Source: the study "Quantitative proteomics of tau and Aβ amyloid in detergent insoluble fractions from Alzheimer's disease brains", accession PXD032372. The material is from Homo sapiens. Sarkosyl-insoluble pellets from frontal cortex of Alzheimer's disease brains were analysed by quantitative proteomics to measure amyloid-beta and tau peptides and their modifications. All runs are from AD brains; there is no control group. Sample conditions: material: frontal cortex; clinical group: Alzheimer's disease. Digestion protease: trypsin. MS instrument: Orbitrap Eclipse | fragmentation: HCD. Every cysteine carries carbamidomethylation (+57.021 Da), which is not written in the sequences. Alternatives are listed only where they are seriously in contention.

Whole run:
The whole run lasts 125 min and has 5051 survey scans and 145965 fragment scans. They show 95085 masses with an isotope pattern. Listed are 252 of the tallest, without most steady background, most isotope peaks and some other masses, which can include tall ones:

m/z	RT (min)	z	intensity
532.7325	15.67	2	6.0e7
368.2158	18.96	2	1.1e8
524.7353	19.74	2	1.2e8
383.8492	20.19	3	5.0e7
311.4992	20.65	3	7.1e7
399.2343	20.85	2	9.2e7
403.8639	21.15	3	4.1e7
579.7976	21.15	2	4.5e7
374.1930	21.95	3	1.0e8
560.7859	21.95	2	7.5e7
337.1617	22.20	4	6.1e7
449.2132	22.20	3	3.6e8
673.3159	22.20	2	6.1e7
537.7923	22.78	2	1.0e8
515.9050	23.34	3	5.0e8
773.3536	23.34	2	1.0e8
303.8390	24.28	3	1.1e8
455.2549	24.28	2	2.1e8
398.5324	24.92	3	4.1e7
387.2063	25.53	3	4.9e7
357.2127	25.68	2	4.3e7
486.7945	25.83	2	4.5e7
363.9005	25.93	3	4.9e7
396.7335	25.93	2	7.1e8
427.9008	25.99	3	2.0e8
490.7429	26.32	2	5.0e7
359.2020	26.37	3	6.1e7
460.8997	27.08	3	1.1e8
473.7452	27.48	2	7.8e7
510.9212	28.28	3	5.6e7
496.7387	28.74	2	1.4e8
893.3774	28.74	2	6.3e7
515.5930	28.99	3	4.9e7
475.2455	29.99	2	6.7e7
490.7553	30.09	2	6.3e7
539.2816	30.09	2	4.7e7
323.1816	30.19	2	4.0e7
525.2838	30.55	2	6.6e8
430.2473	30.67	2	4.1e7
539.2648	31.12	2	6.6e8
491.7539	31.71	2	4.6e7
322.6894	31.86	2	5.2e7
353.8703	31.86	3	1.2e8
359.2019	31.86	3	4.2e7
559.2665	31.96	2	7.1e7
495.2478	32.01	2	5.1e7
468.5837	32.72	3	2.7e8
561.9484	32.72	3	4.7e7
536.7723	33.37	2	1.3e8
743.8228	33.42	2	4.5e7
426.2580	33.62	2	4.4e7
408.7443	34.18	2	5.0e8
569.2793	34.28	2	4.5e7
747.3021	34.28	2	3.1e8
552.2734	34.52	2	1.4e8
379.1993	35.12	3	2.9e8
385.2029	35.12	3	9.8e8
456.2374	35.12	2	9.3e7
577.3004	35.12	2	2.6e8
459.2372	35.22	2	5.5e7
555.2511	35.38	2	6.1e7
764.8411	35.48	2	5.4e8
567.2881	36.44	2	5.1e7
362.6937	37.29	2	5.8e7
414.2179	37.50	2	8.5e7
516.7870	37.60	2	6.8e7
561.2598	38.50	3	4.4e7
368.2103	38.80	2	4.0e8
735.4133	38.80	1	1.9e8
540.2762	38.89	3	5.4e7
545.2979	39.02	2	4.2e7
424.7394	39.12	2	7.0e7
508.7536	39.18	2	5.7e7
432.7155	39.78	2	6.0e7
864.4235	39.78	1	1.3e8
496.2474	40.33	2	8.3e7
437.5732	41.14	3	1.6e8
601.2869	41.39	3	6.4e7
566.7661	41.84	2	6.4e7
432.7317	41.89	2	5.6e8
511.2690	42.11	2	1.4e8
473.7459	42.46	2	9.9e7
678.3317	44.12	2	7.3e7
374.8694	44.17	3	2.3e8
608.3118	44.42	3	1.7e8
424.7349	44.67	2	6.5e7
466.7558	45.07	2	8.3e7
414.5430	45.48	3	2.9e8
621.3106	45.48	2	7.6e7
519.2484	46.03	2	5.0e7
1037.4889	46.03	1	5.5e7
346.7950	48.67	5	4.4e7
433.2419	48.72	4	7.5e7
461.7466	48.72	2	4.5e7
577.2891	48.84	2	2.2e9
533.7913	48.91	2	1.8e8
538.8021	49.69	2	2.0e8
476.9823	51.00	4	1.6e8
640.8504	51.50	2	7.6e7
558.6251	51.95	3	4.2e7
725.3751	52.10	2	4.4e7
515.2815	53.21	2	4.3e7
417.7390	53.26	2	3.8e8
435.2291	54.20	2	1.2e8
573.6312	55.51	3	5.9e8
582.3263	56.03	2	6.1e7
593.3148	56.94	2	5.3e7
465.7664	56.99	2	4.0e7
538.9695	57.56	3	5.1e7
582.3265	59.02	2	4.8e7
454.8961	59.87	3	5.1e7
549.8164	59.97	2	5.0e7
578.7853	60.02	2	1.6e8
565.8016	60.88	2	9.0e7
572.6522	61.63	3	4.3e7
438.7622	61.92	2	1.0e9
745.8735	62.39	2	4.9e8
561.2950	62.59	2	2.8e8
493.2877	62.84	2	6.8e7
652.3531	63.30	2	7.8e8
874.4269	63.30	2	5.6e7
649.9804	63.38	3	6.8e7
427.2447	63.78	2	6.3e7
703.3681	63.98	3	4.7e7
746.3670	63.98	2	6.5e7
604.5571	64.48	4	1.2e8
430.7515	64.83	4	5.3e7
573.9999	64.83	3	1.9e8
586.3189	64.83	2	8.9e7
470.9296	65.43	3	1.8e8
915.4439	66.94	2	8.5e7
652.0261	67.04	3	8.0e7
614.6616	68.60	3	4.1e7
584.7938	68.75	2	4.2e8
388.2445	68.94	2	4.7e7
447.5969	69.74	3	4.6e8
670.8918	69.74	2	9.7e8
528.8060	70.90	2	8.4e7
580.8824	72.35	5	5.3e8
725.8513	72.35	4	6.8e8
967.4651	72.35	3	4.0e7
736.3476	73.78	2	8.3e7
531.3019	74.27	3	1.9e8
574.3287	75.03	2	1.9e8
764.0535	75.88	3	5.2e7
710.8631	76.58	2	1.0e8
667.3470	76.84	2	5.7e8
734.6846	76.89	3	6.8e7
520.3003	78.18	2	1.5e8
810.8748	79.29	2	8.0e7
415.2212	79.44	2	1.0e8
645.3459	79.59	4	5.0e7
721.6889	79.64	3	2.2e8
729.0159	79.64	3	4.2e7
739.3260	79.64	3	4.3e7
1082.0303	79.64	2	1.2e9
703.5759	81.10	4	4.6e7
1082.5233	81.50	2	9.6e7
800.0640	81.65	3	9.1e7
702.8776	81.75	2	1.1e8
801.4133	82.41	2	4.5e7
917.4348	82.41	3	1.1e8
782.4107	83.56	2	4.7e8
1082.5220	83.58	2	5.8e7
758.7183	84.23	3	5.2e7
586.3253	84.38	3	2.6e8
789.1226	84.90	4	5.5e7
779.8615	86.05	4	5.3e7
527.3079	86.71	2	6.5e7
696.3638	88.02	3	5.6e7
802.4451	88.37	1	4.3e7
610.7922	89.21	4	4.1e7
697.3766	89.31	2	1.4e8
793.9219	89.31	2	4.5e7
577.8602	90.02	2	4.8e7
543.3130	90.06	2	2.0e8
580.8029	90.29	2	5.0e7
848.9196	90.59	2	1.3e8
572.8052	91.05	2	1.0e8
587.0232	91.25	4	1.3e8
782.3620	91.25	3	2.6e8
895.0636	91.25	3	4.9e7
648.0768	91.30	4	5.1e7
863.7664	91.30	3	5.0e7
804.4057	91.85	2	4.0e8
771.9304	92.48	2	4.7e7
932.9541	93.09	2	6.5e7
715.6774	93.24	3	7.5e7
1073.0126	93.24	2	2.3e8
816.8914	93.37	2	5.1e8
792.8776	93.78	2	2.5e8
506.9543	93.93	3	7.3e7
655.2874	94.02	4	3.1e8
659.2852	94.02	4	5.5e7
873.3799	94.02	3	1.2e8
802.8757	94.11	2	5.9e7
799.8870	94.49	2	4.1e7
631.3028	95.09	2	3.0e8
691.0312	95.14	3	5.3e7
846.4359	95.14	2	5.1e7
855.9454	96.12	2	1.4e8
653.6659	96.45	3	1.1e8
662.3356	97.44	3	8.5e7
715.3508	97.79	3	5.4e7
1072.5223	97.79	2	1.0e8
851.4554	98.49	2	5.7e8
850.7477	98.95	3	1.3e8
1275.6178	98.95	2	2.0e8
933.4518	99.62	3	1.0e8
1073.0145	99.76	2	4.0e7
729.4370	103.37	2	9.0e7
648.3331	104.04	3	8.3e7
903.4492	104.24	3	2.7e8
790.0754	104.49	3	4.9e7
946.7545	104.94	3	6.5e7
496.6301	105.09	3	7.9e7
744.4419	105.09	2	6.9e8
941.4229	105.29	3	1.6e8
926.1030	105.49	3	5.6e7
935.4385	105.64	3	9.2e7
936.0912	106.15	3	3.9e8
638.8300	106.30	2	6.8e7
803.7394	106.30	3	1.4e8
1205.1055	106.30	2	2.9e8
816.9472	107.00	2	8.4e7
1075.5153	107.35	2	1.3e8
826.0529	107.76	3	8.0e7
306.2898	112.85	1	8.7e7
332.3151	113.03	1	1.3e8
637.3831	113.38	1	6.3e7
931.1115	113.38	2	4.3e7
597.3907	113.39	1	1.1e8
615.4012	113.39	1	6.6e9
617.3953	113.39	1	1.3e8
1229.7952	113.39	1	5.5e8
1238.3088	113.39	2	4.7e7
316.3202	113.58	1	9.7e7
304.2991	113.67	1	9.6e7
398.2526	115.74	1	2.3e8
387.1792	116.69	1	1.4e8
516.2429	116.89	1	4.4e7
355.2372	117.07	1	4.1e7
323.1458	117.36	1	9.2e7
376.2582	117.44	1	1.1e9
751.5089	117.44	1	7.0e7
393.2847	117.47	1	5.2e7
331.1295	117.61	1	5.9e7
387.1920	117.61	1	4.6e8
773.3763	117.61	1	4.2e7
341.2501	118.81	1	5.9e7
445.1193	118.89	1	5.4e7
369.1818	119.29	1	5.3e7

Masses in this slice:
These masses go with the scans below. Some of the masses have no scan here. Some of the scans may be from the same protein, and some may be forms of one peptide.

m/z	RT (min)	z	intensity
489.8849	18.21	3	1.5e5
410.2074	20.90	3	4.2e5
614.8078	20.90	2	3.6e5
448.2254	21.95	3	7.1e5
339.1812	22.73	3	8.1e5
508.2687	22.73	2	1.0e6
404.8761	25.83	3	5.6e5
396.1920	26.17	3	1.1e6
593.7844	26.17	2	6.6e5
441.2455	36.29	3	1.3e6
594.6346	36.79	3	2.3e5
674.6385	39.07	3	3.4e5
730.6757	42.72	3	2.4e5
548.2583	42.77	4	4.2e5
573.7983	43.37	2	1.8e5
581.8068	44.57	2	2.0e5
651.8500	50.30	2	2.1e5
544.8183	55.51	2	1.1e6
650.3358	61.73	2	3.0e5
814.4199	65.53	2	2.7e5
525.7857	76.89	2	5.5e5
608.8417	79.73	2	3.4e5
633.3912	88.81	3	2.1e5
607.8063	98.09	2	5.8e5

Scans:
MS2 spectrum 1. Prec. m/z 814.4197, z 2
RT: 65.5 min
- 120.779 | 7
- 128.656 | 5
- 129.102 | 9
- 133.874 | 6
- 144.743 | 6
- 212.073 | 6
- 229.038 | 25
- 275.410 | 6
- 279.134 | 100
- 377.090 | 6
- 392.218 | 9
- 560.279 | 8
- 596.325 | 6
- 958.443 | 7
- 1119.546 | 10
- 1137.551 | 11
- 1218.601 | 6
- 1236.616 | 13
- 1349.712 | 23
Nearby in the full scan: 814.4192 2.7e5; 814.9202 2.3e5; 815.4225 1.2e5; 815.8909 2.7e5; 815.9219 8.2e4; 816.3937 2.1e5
Proposed sequence: KVFTNSASSNTVLPY (confidence 60%)
From: Myocardin-related transcription factor B (MRTFB, Q9ULH7), if the peptide is right
Matched peaks: 279.134 is y2 | 1349.712 is b13 | 1236.616 is b12 | 1137.551 is b11 | 1119.546 is b11-H2O | 392.218 is y3 | 560.279 is b11-H2O²⁺ | 1218.601 is b12-H2O

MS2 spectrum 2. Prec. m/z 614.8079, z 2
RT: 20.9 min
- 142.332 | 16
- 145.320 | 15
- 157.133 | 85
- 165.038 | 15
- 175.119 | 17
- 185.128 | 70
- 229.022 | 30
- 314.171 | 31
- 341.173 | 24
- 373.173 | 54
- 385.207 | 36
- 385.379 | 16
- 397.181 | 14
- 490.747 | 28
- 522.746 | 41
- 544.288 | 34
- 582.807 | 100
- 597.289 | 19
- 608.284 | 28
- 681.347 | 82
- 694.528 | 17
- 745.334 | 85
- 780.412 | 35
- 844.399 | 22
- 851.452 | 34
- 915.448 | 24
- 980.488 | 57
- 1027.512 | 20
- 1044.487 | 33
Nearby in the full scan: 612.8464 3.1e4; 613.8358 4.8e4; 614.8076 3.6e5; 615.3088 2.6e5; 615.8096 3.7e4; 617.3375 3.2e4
Proposed sequence: AIEAVHNTAM[Oxidation]R (confidence 99%)
From: NCK-interacting protein with SH3 domain (NCKIPSD, Q9NZQ3)
Matched peaks: 582.807 is parent-CH4SO²⁺ | 157.133 is a2 | 745.334 is y6 | 185.128 is b2 | 980.488 is y9-CH4SO | 373.173 is y6²⁺ | 522.746 is y9²⁺ | 385.207 is b4 | 780.412 is y7-CH4SO | 851.452 is y8-CH4SO | 1044.487 is y9 | 314.171 is b3 | 608.284 is y5 | 490.747 is y9-CH4SO²⁺ | 341.173 is y6-CH4SO²⁺ | 915.448 is y8 | 844.399 is y7 | 175.119 is y1

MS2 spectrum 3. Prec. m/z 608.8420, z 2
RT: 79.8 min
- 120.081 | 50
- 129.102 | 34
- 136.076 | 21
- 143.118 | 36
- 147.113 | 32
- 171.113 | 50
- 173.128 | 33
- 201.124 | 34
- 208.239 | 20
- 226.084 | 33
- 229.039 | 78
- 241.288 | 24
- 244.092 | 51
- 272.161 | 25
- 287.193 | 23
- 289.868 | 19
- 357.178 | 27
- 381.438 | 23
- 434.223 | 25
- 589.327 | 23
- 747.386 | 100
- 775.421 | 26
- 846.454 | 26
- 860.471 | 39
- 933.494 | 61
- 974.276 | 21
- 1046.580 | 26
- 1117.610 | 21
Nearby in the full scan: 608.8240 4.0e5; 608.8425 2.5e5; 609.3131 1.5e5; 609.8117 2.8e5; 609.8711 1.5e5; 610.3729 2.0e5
Proposed sequence: VALSALLDSAEK (confidence 99%)
From: Protein unc-80 homolog (UNC80, Q8N2C7)
Matched peaks: 933.494 is y9 | 171.113 is b2 | 143.118 is a2 | 129.102 is y1-H2O | 147.113 is y1 | 1046.580 is y10 | 846.454 is y8 | 775.421 is y7 | 434.223 is y4 | 272.161 is internal-ALS | 1117.610 is y11

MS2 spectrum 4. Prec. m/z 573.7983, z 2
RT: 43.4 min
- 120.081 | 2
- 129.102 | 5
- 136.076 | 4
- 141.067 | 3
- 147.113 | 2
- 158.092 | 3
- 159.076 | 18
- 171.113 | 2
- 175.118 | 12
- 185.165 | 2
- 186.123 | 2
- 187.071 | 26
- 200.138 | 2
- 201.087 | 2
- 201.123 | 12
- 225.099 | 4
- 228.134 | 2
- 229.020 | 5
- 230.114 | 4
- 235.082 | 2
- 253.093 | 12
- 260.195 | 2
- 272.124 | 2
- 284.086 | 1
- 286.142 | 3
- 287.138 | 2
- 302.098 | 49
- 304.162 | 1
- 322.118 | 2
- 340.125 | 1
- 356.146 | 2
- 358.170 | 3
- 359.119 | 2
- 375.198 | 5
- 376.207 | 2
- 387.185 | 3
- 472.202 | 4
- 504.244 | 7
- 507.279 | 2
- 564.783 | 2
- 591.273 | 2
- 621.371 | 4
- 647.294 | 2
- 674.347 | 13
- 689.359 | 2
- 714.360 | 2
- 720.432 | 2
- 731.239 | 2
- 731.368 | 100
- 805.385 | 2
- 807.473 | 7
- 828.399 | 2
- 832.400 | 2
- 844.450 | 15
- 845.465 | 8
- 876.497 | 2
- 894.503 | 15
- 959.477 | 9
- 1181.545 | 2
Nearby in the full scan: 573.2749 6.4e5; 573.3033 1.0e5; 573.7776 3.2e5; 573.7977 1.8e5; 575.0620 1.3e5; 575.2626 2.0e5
Proposed sequence: DHSSVVALYR (confidence 99%)
From: Ankyrin repeat domain-containing protein 24 (ANKRD24, Q8TF21)
Matched peaks: 894.503 is y8 | 253.093 is b2 | 175.118 is y1 | 807.473 is y7 | 225.099 is a2 | 136.076 is immonium Y | 621.371 is y5 | 158.092 is y1-NH3 | 876.497 is y8-H2O | 720.432 is y6 | 507.279 is y9-H2O²⁺ | 235.082 is b2-H2O | 340.125 is b3
Apparently also in the isolation window: DADIGVAEAER (2+, m/z 573.28): 187.071 is b2 | 302.098 is b3 | 304.162 is y2 | 375.198 is y3 | 472.202 is b5 | 504.244 is y4 | 674.347 is y6 | 731.368 is y7 | 844.450 is y8 | 959.477 is y9

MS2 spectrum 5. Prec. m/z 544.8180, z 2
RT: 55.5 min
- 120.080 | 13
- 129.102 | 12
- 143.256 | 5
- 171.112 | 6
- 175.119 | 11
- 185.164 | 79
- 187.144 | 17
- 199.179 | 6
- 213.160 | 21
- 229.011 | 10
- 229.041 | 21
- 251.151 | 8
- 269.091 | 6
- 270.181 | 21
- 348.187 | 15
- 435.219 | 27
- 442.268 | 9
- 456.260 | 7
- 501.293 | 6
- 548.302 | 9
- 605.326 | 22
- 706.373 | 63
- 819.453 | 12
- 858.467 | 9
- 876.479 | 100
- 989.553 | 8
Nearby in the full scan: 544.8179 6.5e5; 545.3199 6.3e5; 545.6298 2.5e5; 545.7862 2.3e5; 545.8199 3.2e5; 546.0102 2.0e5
Proposed sequence: VIGLTGISGSGK (confidence 99%)
From: Bifunctional coenzyme A synthase (COASY, Q13057)
Matched peaks: 876.479 is y10 | 185.164 is a2 | 706.373 is y8 | 435.219 is y5 | 605.326 is y7 | 213.160 is b2 | 270.181 is b3 | 348.187 is y4 | 129.102 is y1-H2O | 819.453 is y9 | 548.302 is y6 | 858.467 is y10-H2O | 989.553 is y11 | 171.112 is internal-IG

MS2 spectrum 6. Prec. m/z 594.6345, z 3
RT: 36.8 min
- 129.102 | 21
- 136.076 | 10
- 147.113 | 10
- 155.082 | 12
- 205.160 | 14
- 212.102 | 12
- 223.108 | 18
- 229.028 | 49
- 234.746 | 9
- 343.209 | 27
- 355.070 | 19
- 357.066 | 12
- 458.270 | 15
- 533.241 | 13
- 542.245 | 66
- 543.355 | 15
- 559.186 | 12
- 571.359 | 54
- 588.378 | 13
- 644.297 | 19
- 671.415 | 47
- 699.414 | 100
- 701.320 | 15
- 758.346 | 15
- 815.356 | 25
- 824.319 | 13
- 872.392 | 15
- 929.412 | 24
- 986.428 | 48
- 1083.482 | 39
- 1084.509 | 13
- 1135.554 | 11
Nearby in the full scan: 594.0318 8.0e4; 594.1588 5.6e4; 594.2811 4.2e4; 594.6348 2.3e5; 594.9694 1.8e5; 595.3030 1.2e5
Proposed sequence: RTLSLQPGGGGGGGEDAPR (confidence 99%)
From: Adhesion G protein-coupled receptor B2 (ADGRB2, O60241)
Matched peaks: 699.414 is b6 | 542.245 is y13²⁺ | 571.359 is b5 | 986.428 is y12 | 671.415 is a6 | 1083.482 is y13 | 343.209 is y3 | 815.356 is y9 | 929.412 is y11 | 644.297 is y6 | 872.392 is y10 | 701.320 is y7 | 758.346 is y8 | 458.270 is b4 | 533.241 is y13-H2O²⁺ | 155.082 is internal-PG | 212.102 is internal-PGG

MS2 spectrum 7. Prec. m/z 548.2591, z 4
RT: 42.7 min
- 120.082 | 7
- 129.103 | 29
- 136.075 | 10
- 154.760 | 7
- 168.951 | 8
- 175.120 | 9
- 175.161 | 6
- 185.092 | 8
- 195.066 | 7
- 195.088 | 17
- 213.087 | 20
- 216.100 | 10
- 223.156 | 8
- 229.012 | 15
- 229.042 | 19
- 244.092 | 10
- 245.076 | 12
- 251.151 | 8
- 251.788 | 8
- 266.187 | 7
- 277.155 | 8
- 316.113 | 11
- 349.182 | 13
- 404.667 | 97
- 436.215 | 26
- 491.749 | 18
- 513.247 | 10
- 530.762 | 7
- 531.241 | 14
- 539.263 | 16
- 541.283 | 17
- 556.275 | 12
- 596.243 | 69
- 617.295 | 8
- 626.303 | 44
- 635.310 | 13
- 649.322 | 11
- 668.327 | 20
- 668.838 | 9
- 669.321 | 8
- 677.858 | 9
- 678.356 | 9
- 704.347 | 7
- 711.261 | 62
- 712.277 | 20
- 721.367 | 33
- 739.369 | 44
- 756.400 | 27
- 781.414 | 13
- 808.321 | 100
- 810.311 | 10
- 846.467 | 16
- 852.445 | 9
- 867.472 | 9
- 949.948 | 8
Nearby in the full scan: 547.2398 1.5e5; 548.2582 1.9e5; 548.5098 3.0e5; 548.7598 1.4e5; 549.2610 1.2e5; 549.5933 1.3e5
Proposed sequence: HGSLGSSIKDEASLPDCSSSR (confidence 99%)
From: Myocardin-related transcription factor B (MRTFB, Q9ULH7)
Matched peaks: 808.321 is y7 | 404.667 is y7²⁺ | 596.243 is y5 | 711.261 is y6 | 739.369 is b8 | 626.303 is b13-H2O²⁺ | 721.367 is b8-H2O | 436.215 is y4 | 213.087 is internal-PD | 491.749 is b10²⁺ | 195.088 is b2 | 539.263 is b6 | 531.241 is y10-H2O²⁺ | 349.182 is y3 | 635.310 is b13²⁺ | 556.275 is b11²⁺ | 245.076 is internal-DE | 316.113 is internal-DEA | 175.120 is y1 | 867.472 is b9 | 185.092 is internal-PD-CO

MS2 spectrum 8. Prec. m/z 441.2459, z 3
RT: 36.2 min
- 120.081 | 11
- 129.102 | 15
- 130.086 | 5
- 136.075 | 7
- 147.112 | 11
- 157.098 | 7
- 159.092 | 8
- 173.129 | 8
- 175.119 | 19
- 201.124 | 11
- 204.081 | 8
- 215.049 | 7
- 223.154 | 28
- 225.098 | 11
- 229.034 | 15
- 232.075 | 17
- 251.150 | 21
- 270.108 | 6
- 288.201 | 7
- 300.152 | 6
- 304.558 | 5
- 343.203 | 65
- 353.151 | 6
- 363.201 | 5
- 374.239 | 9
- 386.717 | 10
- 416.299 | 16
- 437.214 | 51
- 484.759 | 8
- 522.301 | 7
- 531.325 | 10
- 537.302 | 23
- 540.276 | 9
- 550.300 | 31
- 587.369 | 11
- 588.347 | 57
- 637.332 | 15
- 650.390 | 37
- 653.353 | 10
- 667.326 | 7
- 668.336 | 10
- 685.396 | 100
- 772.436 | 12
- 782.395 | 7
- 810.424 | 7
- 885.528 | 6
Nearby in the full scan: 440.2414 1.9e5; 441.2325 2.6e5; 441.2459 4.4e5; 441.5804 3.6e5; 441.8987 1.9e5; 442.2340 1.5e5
Proposed sequence: HIADLSPGDKLR (confidence 99%)
From: NCK-interacting protein with SH3 domain (NCKIPSD, Q9NZQ3)
Matched peaks: 685.396 is y6 | 343.203 is y6²⁺ | 588.347 is y5 | 437.214 is b4 | 550.300 is b5 | 223.154 is a2 | 251.150 is b2 | 175.119 is y1 | 416.299 is y3 | 637.332 is b6 | 772.436 is y7 | 201.124 is internal-LS | 531.325 is y4 | 386.717 is y7²⁺ | 173.129 is internal-LS-CO | 288.201 is y2 | 522.301 is a5 | 270.108 is internal-PGD
Apparently also in the isolation window: ACLYAGVK (2+, m/z 441.23): 147.112 is y1 | 232.075 is b2 | 374.239 is y4 | 537.302 is y5 | 650.390 is y6 | 810.424 is y7

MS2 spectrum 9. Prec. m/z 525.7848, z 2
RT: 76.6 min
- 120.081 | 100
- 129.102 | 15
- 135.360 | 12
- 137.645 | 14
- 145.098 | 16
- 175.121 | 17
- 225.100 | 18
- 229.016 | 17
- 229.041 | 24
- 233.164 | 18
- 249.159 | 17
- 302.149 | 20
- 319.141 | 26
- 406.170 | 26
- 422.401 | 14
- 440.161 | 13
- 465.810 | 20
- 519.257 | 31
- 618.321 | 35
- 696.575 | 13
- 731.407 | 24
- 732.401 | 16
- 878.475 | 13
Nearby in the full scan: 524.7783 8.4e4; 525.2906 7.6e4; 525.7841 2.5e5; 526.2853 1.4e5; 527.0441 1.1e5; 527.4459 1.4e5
Proposed sequence: ATFLVISHY (confidence 99%)
From: Ras-related GTP-binding protein A (RRAGA, Q7L523) (or a close relative)
Matched peaks: 120.081 is immonium F | 618.321 is y5 | 519.257 is y4 | 319.141 is y2 | 406.170 is y3 | 731.407 is y6 | 302.149 is b3-H2O | 225.100 is internal-SH | 145.098 is a2 | 878.475 is y7

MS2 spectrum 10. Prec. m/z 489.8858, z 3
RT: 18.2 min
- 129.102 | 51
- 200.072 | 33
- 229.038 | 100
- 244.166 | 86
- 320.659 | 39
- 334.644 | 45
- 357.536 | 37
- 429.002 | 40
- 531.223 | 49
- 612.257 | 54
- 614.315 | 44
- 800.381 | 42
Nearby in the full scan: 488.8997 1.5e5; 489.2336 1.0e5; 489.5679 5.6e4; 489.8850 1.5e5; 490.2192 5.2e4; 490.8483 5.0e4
Proposed sequence: HYTEHADGLCHK (confidence 90%)
From: Tyrosine-protein kinase Yes (YES1, P07947)
Matched peaks: 129.102 is y1-H2O | 531.223 is b4 | 334.644 is b5²⁺ | 614.315 is y5 | 800.381 is y7

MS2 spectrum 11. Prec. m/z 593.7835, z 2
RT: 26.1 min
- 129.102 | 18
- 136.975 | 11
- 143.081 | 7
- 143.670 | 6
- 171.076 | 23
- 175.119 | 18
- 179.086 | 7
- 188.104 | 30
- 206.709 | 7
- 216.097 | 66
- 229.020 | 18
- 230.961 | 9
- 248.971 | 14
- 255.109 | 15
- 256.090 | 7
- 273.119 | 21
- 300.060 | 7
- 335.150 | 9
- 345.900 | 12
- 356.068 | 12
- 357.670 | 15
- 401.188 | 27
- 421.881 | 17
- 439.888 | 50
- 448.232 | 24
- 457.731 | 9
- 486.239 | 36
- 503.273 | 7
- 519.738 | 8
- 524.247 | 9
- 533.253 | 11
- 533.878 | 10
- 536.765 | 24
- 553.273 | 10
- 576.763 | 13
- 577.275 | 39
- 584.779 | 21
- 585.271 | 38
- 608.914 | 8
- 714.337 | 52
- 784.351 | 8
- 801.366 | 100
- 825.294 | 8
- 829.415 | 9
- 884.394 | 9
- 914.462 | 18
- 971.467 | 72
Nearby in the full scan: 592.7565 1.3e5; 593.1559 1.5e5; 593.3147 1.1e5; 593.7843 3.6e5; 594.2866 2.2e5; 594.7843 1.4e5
Proposed sequence: NTGLSHELCR (confidence 99%)
From: NCK-interacting protein with SH3 domain (NCKIPSD, Q9NZQ3)
Matched peaks: 801.366 is y6 | 971.467 is y8 | 216.097 is b2 | 714.337 is y5 | 577.275 is y4 | 585.271 is parent-NH3²⁺ | 486.239 is y8²⁺ | 188.104 is a2 | 401.188 is y6²⁺ | 536.765 is y9²⁺ | 448.232 is y3 | 273.119 is b3 | 584.779 is parent-H2O²⁺ | 175.119 is y1 | 914.462 is y7 | 357.670 is y5²⁺ | 255.109 is b3-H2O | 457.731 is y7²⁺ | 335.150 is y2 | 784.351 is y6-NH3 | 256.090 is b3-NH3

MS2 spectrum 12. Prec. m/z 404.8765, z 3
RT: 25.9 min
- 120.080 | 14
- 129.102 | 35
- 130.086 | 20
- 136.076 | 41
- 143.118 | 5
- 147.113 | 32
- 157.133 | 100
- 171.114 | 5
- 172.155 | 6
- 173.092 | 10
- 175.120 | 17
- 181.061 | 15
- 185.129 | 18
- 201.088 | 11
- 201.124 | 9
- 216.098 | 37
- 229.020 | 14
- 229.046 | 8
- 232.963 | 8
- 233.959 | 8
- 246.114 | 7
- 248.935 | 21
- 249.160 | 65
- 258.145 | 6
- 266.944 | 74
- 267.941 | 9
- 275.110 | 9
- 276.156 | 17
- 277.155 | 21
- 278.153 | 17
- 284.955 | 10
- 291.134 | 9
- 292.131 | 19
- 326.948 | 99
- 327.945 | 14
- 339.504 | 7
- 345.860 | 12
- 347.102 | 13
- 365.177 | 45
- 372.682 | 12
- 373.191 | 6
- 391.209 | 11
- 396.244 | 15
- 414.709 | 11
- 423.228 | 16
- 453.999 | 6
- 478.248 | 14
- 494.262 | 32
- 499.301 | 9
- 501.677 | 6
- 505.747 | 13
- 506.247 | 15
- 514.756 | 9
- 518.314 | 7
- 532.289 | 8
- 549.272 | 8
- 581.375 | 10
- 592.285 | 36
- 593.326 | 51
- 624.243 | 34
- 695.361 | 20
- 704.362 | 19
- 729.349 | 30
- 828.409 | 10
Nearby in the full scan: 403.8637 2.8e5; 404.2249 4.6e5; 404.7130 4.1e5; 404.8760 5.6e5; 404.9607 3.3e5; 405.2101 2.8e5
Compared with scan 2, the neutral mass is about 15.99 Da lighter. Recurring here: scan 2's b2 and y1. Shifted by that mass, divided by the ion's charge: scan 2's y5 to 592.285, y6 to 729.349, y6²⁺ to 365.177, y7 to 828.409, y9²⁺ to 514.756.
Proposed sequence: AIEAVHNTAMR (confidence 99%)
From: NCK-interacting protein with SH3 domain (NCKIPSD, Q9NZQ3)
Matched peaks: 157.133 is a2 | 365.177 is y6²⁺ | 592.285 is y5 | 729.349 is y6 | 185.129 is b2 | 175.120 is y1 | 506.247 is y9-NH3²⁺ | 478.248 is y4 | 505.747 is y9-H2O²⁺ | 414.709 is y7²⁺ | 828.409 is y7 | 514.756 is y9²⁺

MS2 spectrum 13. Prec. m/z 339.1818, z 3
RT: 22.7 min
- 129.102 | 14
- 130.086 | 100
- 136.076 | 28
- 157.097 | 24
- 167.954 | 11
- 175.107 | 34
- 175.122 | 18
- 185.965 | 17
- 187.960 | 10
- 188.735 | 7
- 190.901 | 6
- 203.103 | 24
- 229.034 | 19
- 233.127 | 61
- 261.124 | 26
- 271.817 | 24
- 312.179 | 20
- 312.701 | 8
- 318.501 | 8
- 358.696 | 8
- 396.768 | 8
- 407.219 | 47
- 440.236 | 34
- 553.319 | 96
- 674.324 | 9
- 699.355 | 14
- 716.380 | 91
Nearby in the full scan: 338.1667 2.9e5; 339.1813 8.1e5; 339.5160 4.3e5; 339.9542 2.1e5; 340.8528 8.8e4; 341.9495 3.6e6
Proposed sequence: TTPYLQHR (confidence 99%)
From: NCK-interacting protein with SH3 domain (NCKIPSD, Q9NZQ3)
Matched peaks: 553.319 is y4 | 716.380 is y5 | 233.127 is internal-PY-CO | 407.219 is y6²⁺ | 440.236 is y3 | 175.107 is a2 | 136.076 is immonium Y | 261.124 is internal-PY | 271.817 is y6³⁺ | 203.103 is b2 | 312.179 is y2 | 175.122 is y1 | 699.355 is y5-NH3 | 358.696 is y5²⁺

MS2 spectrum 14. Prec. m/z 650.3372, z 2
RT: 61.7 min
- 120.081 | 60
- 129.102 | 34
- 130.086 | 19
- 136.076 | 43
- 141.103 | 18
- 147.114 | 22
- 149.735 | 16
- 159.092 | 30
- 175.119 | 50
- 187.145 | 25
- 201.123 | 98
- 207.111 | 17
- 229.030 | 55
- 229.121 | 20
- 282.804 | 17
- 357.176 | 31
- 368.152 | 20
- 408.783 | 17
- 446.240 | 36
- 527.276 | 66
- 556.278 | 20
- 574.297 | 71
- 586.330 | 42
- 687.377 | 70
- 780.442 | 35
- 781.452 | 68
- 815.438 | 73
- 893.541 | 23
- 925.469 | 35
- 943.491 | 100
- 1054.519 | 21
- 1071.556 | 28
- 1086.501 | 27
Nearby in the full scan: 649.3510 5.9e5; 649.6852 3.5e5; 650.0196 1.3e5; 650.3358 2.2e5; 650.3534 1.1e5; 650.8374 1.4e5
Proposed sequence: DLQQQLQEAAR (confidence 99%)
From: Ankyrin repeat domain-containing protein 24 (ANKRD24, Q8TF21)
Matched peaks: 943.491 is y8 | 201.123 is a2 | 815.438 is y7 | 574.297 is y5 | 687.377 is y6 | 527.276 is y9-H2O²⁺ | 175.119 is y1 | 446.240 is y4 | 925.469 is y8-H2O | 357.176 is b3 | 1071.556 is y9 | 1054.519 is b9 | 229.121 is b2 | 556.278 is y5-H2O

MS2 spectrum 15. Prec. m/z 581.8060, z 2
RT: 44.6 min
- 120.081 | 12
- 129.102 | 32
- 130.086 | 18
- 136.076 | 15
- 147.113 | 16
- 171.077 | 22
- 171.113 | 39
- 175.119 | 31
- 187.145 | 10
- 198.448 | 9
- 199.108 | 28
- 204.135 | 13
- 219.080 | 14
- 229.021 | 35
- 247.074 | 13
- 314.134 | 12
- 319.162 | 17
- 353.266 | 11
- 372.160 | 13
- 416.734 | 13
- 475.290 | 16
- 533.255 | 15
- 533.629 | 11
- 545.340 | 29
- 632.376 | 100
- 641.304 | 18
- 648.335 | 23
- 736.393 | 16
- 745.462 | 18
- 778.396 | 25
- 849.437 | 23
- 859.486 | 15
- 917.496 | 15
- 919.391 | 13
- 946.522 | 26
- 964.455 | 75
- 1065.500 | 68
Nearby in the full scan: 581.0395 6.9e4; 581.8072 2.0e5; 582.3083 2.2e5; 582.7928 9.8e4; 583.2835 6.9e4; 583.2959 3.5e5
Proposed sequence: ESSNISSVALR (confidence 99%)
From: Protein unc-80 homolog (UNC80, Q8N2C7)
Matched peaks: 632.376 is y6 | 175.119 is y1 | 545.340 is y5 | 946.522 is y9 | 745.462 is y7 | 859.486 is y8

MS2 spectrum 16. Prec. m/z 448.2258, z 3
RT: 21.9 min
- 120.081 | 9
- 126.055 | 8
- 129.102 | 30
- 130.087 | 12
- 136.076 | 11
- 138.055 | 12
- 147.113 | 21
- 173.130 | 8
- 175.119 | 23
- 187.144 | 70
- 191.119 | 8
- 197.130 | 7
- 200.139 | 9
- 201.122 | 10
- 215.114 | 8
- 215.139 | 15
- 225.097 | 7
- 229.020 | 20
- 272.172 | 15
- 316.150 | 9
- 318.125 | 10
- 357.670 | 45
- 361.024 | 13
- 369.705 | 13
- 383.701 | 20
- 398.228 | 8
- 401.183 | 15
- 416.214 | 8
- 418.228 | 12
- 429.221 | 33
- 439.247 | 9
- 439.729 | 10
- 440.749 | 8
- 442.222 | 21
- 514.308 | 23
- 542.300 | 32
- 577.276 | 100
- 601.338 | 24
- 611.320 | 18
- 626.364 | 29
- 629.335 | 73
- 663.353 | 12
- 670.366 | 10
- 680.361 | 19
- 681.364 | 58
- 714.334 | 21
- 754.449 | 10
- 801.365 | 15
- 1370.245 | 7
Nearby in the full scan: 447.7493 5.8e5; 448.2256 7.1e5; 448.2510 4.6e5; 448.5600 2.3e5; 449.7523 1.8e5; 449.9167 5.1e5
Compared with scan 11, this peptide measures about 156.10 Da heavier. Recurring here: scan 11's y1, y4, y5, y5²⁺, y6 and y6²⁺. Moved by the same mass: that scan's b3 to 429.221 (b4 here).
Proposed sequence: RNTGLSHELCR (confidence 99%)
From: NCK-interacting protein with SH3 domain (NCKIPSD, Q9NZQ3)
Matched peaks: 577.276 is y4 | 629.335 is b6 | 357.670 is y5²⁺ | 429.221 is b4 | 542.300 is b5 | 601.338 is a6 | 175.119 is y1 | 514.308 is a5 | 714.334 is y5 | 442.222 is parent-H2O³⁺ | 383.701 is b7²⁺ | 611.320 is b6-H2O | 401.183 is y6²⁺ | 801.365 is y6 | 318.125 is y2-NH3 | 201.122 is internal-LS | 215.114 is b4²⁺ | 225.097 is internal-SH

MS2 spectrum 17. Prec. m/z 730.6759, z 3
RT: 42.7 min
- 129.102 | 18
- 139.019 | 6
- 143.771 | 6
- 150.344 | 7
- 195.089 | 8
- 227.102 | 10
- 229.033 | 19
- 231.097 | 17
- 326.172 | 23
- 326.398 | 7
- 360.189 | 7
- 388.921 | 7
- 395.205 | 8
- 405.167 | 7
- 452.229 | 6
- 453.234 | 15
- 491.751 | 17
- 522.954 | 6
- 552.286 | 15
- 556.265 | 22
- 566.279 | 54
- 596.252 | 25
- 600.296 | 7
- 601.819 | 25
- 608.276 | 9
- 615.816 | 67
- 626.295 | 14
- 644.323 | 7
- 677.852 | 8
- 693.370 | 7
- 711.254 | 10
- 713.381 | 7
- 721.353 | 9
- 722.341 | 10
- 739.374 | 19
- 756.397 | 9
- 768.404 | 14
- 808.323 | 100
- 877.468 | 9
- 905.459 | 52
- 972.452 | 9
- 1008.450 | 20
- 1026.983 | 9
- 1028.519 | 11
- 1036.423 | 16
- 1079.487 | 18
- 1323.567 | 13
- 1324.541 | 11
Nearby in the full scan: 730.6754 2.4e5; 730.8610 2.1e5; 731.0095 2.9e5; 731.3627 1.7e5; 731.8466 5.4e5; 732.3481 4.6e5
Same neutral mass as scan 7, in a different charge state and at about the same time. The peaks in common include that scan's b2, b8, b10²⁺, y5 and y7.
Proposed sequence: HGSLGSSIKDEASLPDCSSSR (confidence 99%)
From: Myocardin-related transcription factor B (MRTFB, Q9ULH7)
Matched peaks: 808.323 is y7 | 596.252 is y5 | 326.172 is internal-LPD | 1008.450 is y9 | 739.374 is b8 | 1079.487 is y10 | 491.751 is b10²⁺ | 626.295 is b7 | 1323.567 is y12 | 608.276 is b7-H2O | 1026.983 is y20²⁺ | 395.205 is b4 | 195.089 is b2 | 452.229 is b5

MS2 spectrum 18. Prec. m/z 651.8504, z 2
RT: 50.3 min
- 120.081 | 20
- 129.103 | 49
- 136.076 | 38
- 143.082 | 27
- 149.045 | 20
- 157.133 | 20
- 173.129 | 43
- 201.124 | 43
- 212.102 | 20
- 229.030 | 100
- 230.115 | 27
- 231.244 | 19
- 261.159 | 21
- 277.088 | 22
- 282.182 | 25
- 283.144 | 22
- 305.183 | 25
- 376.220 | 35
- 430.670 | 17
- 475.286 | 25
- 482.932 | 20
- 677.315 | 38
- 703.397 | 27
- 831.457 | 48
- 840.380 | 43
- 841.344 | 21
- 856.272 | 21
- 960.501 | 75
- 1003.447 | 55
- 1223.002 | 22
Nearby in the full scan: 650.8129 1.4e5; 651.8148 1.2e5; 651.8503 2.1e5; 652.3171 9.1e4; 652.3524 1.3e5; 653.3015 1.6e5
Proposed sequence: AASLEQEVVATGK (confidence 99%)
From: Ankyrin repeat domain-containing protein 24 (ANKRD24, Q8TF21)
Matched peaks: 960.501 is y9 | 129.103 is y1-H2O | 831.457 is y8 | 376.220 is y4 | 703.397 is y7 | 143.082 is b2 | 230.115 is b3 | 475.286 is y5 | 305.183 is y3 | 212.102 is b3-H2O

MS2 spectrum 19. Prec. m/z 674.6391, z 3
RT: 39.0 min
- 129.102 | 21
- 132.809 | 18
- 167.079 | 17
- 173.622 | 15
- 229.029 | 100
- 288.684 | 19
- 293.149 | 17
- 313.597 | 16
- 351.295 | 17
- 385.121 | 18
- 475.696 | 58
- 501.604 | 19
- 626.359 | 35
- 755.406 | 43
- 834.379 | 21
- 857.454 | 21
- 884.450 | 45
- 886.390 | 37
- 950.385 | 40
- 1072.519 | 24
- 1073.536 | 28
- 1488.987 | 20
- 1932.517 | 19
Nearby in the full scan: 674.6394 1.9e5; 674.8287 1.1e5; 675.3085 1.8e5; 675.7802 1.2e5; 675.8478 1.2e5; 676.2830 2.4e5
Proposed sequence: RILNEEETSPQCQM[Oxidation]DR (confidence 90%)
From: NCK-interacting protein with SH3 domain (NCKIPSD, Q9NZQ3)
Matched peaks: 475.696 is y7²⁺ | 884.450 is b7 | 755.406 is b6 | 950.385 is y7 | 886.390 is y7-CH4SO | 626.359 is b5

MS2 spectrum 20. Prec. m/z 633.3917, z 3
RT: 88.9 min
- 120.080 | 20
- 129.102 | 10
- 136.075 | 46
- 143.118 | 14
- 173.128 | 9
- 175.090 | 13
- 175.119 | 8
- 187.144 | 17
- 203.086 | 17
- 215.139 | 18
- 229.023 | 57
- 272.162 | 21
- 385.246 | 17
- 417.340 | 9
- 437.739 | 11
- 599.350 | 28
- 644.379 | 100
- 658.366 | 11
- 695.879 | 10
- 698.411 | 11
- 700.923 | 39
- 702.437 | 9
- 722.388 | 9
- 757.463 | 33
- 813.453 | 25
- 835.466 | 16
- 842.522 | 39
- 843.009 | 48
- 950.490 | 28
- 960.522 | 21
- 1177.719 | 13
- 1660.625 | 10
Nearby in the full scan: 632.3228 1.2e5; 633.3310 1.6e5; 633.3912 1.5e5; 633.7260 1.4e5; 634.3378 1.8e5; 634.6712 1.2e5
Proposed sequence: TLGLILPPPRPPLAVTSR (confidence 90%)
From: Adhesion G protein-coupled receptor B2 (ADGRB2, O60241)
Matched peaks: 644.379 is y12²⁺ | 842.522 is y16²⁺ | 700.923 is y13²⁺ | 757.463 is y14²⁺ | 272.162 is b3 | 215.139 is b2 | 385.246 is b4 | 187.144 is a2 | 175.119 is y1

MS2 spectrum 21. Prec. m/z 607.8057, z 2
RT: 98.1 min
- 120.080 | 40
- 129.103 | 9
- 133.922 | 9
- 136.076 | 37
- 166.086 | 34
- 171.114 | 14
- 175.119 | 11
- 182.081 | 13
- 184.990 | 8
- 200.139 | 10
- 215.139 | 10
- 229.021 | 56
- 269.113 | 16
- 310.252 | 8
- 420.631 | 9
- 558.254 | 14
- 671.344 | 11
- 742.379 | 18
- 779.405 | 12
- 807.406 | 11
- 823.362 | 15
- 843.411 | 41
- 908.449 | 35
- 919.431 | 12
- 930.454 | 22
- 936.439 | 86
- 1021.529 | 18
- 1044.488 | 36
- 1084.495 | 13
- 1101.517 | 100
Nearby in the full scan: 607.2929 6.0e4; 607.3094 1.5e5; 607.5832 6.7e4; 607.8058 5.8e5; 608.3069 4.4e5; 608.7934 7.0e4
Proposed sequence: IGNSYFKEEK (confidence 80%)
From: Stress-induced-phosphoprotein 1 (STIP1, P31948), if the peptide is right
Matched peaks: 1101.517 is y9 | 843.411 is y6 | 120.080 is immonium F | 136.076 is immonium Y | 1044.488 is y8 | 930.454 is y7 | 171.114 is b2 | 1084.495 is y9-NH3 | 129.103 is y1-H2O

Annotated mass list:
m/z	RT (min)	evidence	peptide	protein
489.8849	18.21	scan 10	HYTEHADGLCHK	YES1
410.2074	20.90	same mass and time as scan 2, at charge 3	AIEAVHNTAM[Oxidation]R	NCKIPSD
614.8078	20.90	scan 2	AIEAVHNTAM[Oxidation]R	NCKIPSD
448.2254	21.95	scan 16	RNTGLSHELCR	NCKIPSD
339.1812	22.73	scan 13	TTPYLQHR	NCKIPSD
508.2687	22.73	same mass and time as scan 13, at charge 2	TTPYLQHR	NCKIPSD
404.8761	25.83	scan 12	AIEAVHNTAMR	NCKIPSD
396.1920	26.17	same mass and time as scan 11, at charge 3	NTGLSHELCR	NCKIPSD
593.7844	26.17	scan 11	NTGLSHELCR	NCKIPSD
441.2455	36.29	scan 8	HIADLSPGDKLR	NCKIPSD
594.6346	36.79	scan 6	RTLSLQPGGGGGGGEDAPR	ADGRB2
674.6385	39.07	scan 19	RILNEEETSPQCQM[Oxidation]DR	NCKIPSD
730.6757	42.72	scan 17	HGSLGSSIKDEASLPDCSSSR	MRTFB
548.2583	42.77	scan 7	HGSLGSSIKDEASLPDCSSSR	MRTFB
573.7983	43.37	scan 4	DHSSVVALYR	ANKRD24
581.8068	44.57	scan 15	ESSNISSVALR	UNC80
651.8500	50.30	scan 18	AASLEQEVVATGK	ANKRD24
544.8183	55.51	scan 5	VIGLTGISGSGK	COASY
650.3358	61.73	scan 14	DLQQQLQEAAR	ANKRD24
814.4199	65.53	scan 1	KVFTNSASSNTVLPY (uncertain)	MRTFB, if the peptide is right
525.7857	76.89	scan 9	ATFLVISHY	RRAGA (or a close relative)
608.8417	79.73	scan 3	VALSALLDSAEK	UNC80
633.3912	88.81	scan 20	TLGLILPPPRPPLAVTSR	ADGRB2
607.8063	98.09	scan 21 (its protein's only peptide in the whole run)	IGNSYFKEEK (uncertain)	STIP1, if the peptide is right (rests on one peptide)

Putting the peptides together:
- Scans 2, 8, 11, 12, 13, 16 and 19: 6 peptides of NCK-interacting protein with SH3 domain (NCKIPSD, Q9NZQ3). These scans cover residues 70-80, 322-332, 646-657, 670-677 and 689-704 of its 722 residues.
- Scans 3 and 15: 2 peptides of Protein unc-80 homolog (UNC80, Q8N2C7). These scans cover residues 949-960 and 1512-1522 of its 3258 residues.
- Scans 4, 14 and 18: 3 peptides of Ankyrin repeat domain-containing protein 24 (ANKRD24, Q8TF21). These scans cover residues 933-945 and 1093-1113 of its 1146 residues.
- Scans 6 and 20: 2 peptides of Adhesion G protein-coupled receptor B2 (ADGRB2, O60241). These scans cover residues 823-840 and 1357-1375 of its 1585 residues.